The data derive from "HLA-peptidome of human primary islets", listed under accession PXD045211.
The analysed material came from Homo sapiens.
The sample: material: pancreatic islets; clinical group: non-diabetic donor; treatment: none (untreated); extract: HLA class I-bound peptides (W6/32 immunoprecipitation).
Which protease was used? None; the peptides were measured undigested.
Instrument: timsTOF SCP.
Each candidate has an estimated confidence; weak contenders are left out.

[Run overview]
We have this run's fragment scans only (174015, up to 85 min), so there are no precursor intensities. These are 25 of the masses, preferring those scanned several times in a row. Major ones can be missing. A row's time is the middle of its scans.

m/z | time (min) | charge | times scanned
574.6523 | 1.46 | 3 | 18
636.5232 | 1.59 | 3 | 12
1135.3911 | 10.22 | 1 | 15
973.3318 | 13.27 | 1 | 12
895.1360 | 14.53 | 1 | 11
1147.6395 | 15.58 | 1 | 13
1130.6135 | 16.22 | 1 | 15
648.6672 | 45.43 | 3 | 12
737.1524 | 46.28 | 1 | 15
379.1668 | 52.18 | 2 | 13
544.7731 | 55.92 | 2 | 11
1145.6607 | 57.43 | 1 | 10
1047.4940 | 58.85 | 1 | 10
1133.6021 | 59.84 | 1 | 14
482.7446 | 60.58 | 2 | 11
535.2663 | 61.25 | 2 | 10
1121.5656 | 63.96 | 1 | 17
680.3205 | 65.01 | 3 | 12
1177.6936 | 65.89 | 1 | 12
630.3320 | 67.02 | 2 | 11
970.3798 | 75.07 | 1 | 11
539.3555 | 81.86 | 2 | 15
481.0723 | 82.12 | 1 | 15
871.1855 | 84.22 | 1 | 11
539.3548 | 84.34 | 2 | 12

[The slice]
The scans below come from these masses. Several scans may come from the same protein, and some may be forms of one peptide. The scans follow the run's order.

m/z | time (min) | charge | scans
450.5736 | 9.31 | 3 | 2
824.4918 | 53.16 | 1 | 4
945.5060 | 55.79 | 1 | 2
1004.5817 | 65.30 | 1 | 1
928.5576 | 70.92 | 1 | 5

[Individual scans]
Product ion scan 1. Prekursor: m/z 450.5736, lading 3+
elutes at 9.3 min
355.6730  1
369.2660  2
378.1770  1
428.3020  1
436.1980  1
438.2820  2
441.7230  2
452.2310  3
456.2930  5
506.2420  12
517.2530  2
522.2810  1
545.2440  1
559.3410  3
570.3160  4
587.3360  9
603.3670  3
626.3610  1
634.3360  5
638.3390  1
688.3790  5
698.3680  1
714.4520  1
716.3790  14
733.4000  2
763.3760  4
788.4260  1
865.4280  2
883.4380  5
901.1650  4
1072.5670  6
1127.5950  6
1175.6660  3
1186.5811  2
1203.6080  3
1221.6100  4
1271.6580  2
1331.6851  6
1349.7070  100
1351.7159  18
Assignment: RVISMEKGGNMK
Conf.: 0.99
Source protein: Creatine kinase S-type, mitochondrial (CKMT2, P17540) (or a close relative)
Fragment assignments: 1349.7070 is precursor; 716.3790 is b6; 506.2420 is y5; 587.3360 is b5; 1072.5670 is b10; 634.3360 is y6; 688.3790 is a6; 456.2930 is b4; 763.3760 is y7; 570.3160 is b5-NH3; 1203.6080 is b11; 559.3410 is a5; 1186.5811 is b11-NH3; 369.2660 is b3; 438.2820 is b4-H2O; 428.3020 is a4; 698.3680 is b6-H2O

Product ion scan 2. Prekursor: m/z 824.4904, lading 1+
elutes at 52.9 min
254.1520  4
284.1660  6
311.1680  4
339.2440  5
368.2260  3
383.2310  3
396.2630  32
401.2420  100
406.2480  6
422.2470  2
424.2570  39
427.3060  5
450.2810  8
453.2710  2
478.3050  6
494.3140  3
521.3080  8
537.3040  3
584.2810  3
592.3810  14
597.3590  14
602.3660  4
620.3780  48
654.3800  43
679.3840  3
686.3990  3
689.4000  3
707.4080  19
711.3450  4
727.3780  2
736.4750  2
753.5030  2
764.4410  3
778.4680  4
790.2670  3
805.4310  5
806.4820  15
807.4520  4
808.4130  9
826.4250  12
Assignment: GLGPVPVSV
Conf.: 0.99
Source protein: Plexin-A2 (PLXNA2, O75051)
Fragment assignments: 401.2420 is y4; 620.3780 is b7; 654.3800 is y7; 424.2570 is b5; 396.2630 is a5; 707.4080 is b8; 806.4820 is precursor-H2O; 597.3590 is y6; 592.3810 is a7; 521.3080 is b6; 406.2480 is b5-H2O; 807.4520 is precursor-NH3; 254.1520 is GPV internal; 602.3660 is b7-H2O; 383.2310 is y4-H2O; 689.4000 is b8-H2O

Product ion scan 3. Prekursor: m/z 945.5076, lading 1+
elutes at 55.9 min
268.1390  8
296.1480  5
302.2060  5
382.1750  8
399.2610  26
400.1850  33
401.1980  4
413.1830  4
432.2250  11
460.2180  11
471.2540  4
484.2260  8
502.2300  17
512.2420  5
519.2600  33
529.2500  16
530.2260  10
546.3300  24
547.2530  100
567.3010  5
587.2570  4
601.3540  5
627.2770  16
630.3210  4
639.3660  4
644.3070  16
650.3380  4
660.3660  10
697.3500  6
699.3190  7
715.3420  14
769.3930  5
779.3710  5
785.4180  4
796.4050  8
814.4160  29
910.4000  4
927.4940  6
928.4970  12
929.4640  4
Assignment: SPTNFPAVL
Conf.: 0.99
Source protein: ATP-binding cassette sub-family A member 2 (ABCA2, Q9BZC7)
Fragment assignments: 547.2530 is b5; 519.2600 is a5; 400.1850 is b4; 814.4160 is b8; 399.2610 is y4; 546.3300 is y5; 529.2500 is b5-H2O; 627.2770 is b6-NH3; 644.3070 is b6; 715.3420 is b7; 460.2180 is PTNF internal; 530.2260 is b5-NH3; 660.3660 is y6; 796.4050 is b8-H2O; 382.1750 is b4-H2O; 927.4940 is precursor-H2O; 302.2060 is y3

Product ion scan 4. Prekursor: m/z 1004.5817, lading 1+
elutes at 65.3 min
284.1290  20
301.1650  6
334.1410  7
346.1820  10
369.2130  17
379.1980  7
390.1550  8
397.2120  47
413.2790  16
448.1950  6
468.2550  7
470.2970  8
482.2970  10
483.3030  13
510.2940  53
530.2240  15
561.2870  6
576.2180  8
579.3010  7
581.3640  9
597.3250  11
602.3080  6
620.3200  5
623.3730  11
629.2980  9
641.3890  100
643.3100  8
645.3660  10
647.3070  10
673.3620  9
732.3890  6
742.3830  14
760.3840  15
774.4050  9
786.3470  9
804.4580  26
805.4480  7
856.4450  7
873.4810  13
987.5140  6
Assignment: VTYPGELLL
Conf.: 0.95
Source protein: Costars family protein ABRACL (ABRACL, Q9P1F3)
Fragment assignments: 641.3890 is y6; 510.2940 is PGELL internal; 397.2120 is PGEL internal; 804.4580 is y7; 284.1290 is PGE internal; 760.3840 is b7; 742.3830 is b7-H2O; 873.4810 is b8; 623.3730 is y6-H2O; 647.3070 is b6; 629.2980 is b6-H2O; 805.4480 is y7 M+1; 732.3890 is a7

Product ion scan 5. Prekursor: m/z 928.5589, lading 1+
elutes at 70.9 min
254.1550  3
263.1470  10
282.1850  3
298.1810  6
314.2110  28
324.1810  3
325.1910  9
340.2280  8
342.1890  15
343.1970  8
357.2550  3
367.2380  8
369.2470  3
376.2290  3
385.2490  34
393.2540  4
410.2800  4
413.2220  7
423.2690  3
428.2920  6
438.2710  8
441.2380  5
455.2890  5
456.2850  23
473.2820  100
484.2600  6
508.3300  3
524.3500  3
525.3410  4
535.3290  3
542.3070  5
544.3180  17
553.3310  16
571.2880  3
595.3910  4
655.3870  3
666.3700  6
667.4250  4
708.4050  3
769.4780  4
Assignment: SLLAAPIML
Conf.: 0.75
Other possibilities: TVLAAPLLM (0.25)
More than one sequence is compatible with the scan.
Source protein: Inositol-3-phosphate synthase 1 (ISYNA1, Q9NPH2), if the peptide is right
Fragment assignments, taking the likeliest candidate: 473.2820 is y4; 385.2490 is b4; 314.2110 is b3; 456.2850 is b5; 544.3180 is y5; 553.3310 is b6; 342.1890 is PIM internal; 263.1470 is y2; 438.2710 is b5-H2O; 367.2380 is b4-H2O; 343.1970 is PIM internal M+1; 413.2220 is APIM internal; 428.2920 is a5; 525.3410 is a6; 282.1850 is API internal; 369.2470 is LLAA internal; 535.3290 is b6-H2O; 357.2550 is a4; 376.2290 is y3

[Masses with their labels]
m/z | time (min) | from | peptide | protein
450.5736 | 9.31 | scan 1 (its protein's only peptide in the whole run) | RVISMEKGGNMK | CKMT2 (or a close relative) (rests on one peptide)
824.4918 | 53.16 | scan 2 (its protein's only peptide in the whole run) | GLGPVPVSV | PLXNA2 (rests on one peptide)
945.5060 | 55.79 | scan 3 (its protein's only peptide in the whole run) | SPTNFPAVL | ABCA2 (rests on one peptide)
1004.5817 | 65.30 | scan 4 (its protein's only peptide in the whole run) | VTYPGELLL | ABRACL (rests on one peptide)
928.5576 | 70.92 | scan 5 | SLLAAPIML (uncertain) | ISYNA1, if the peptide is right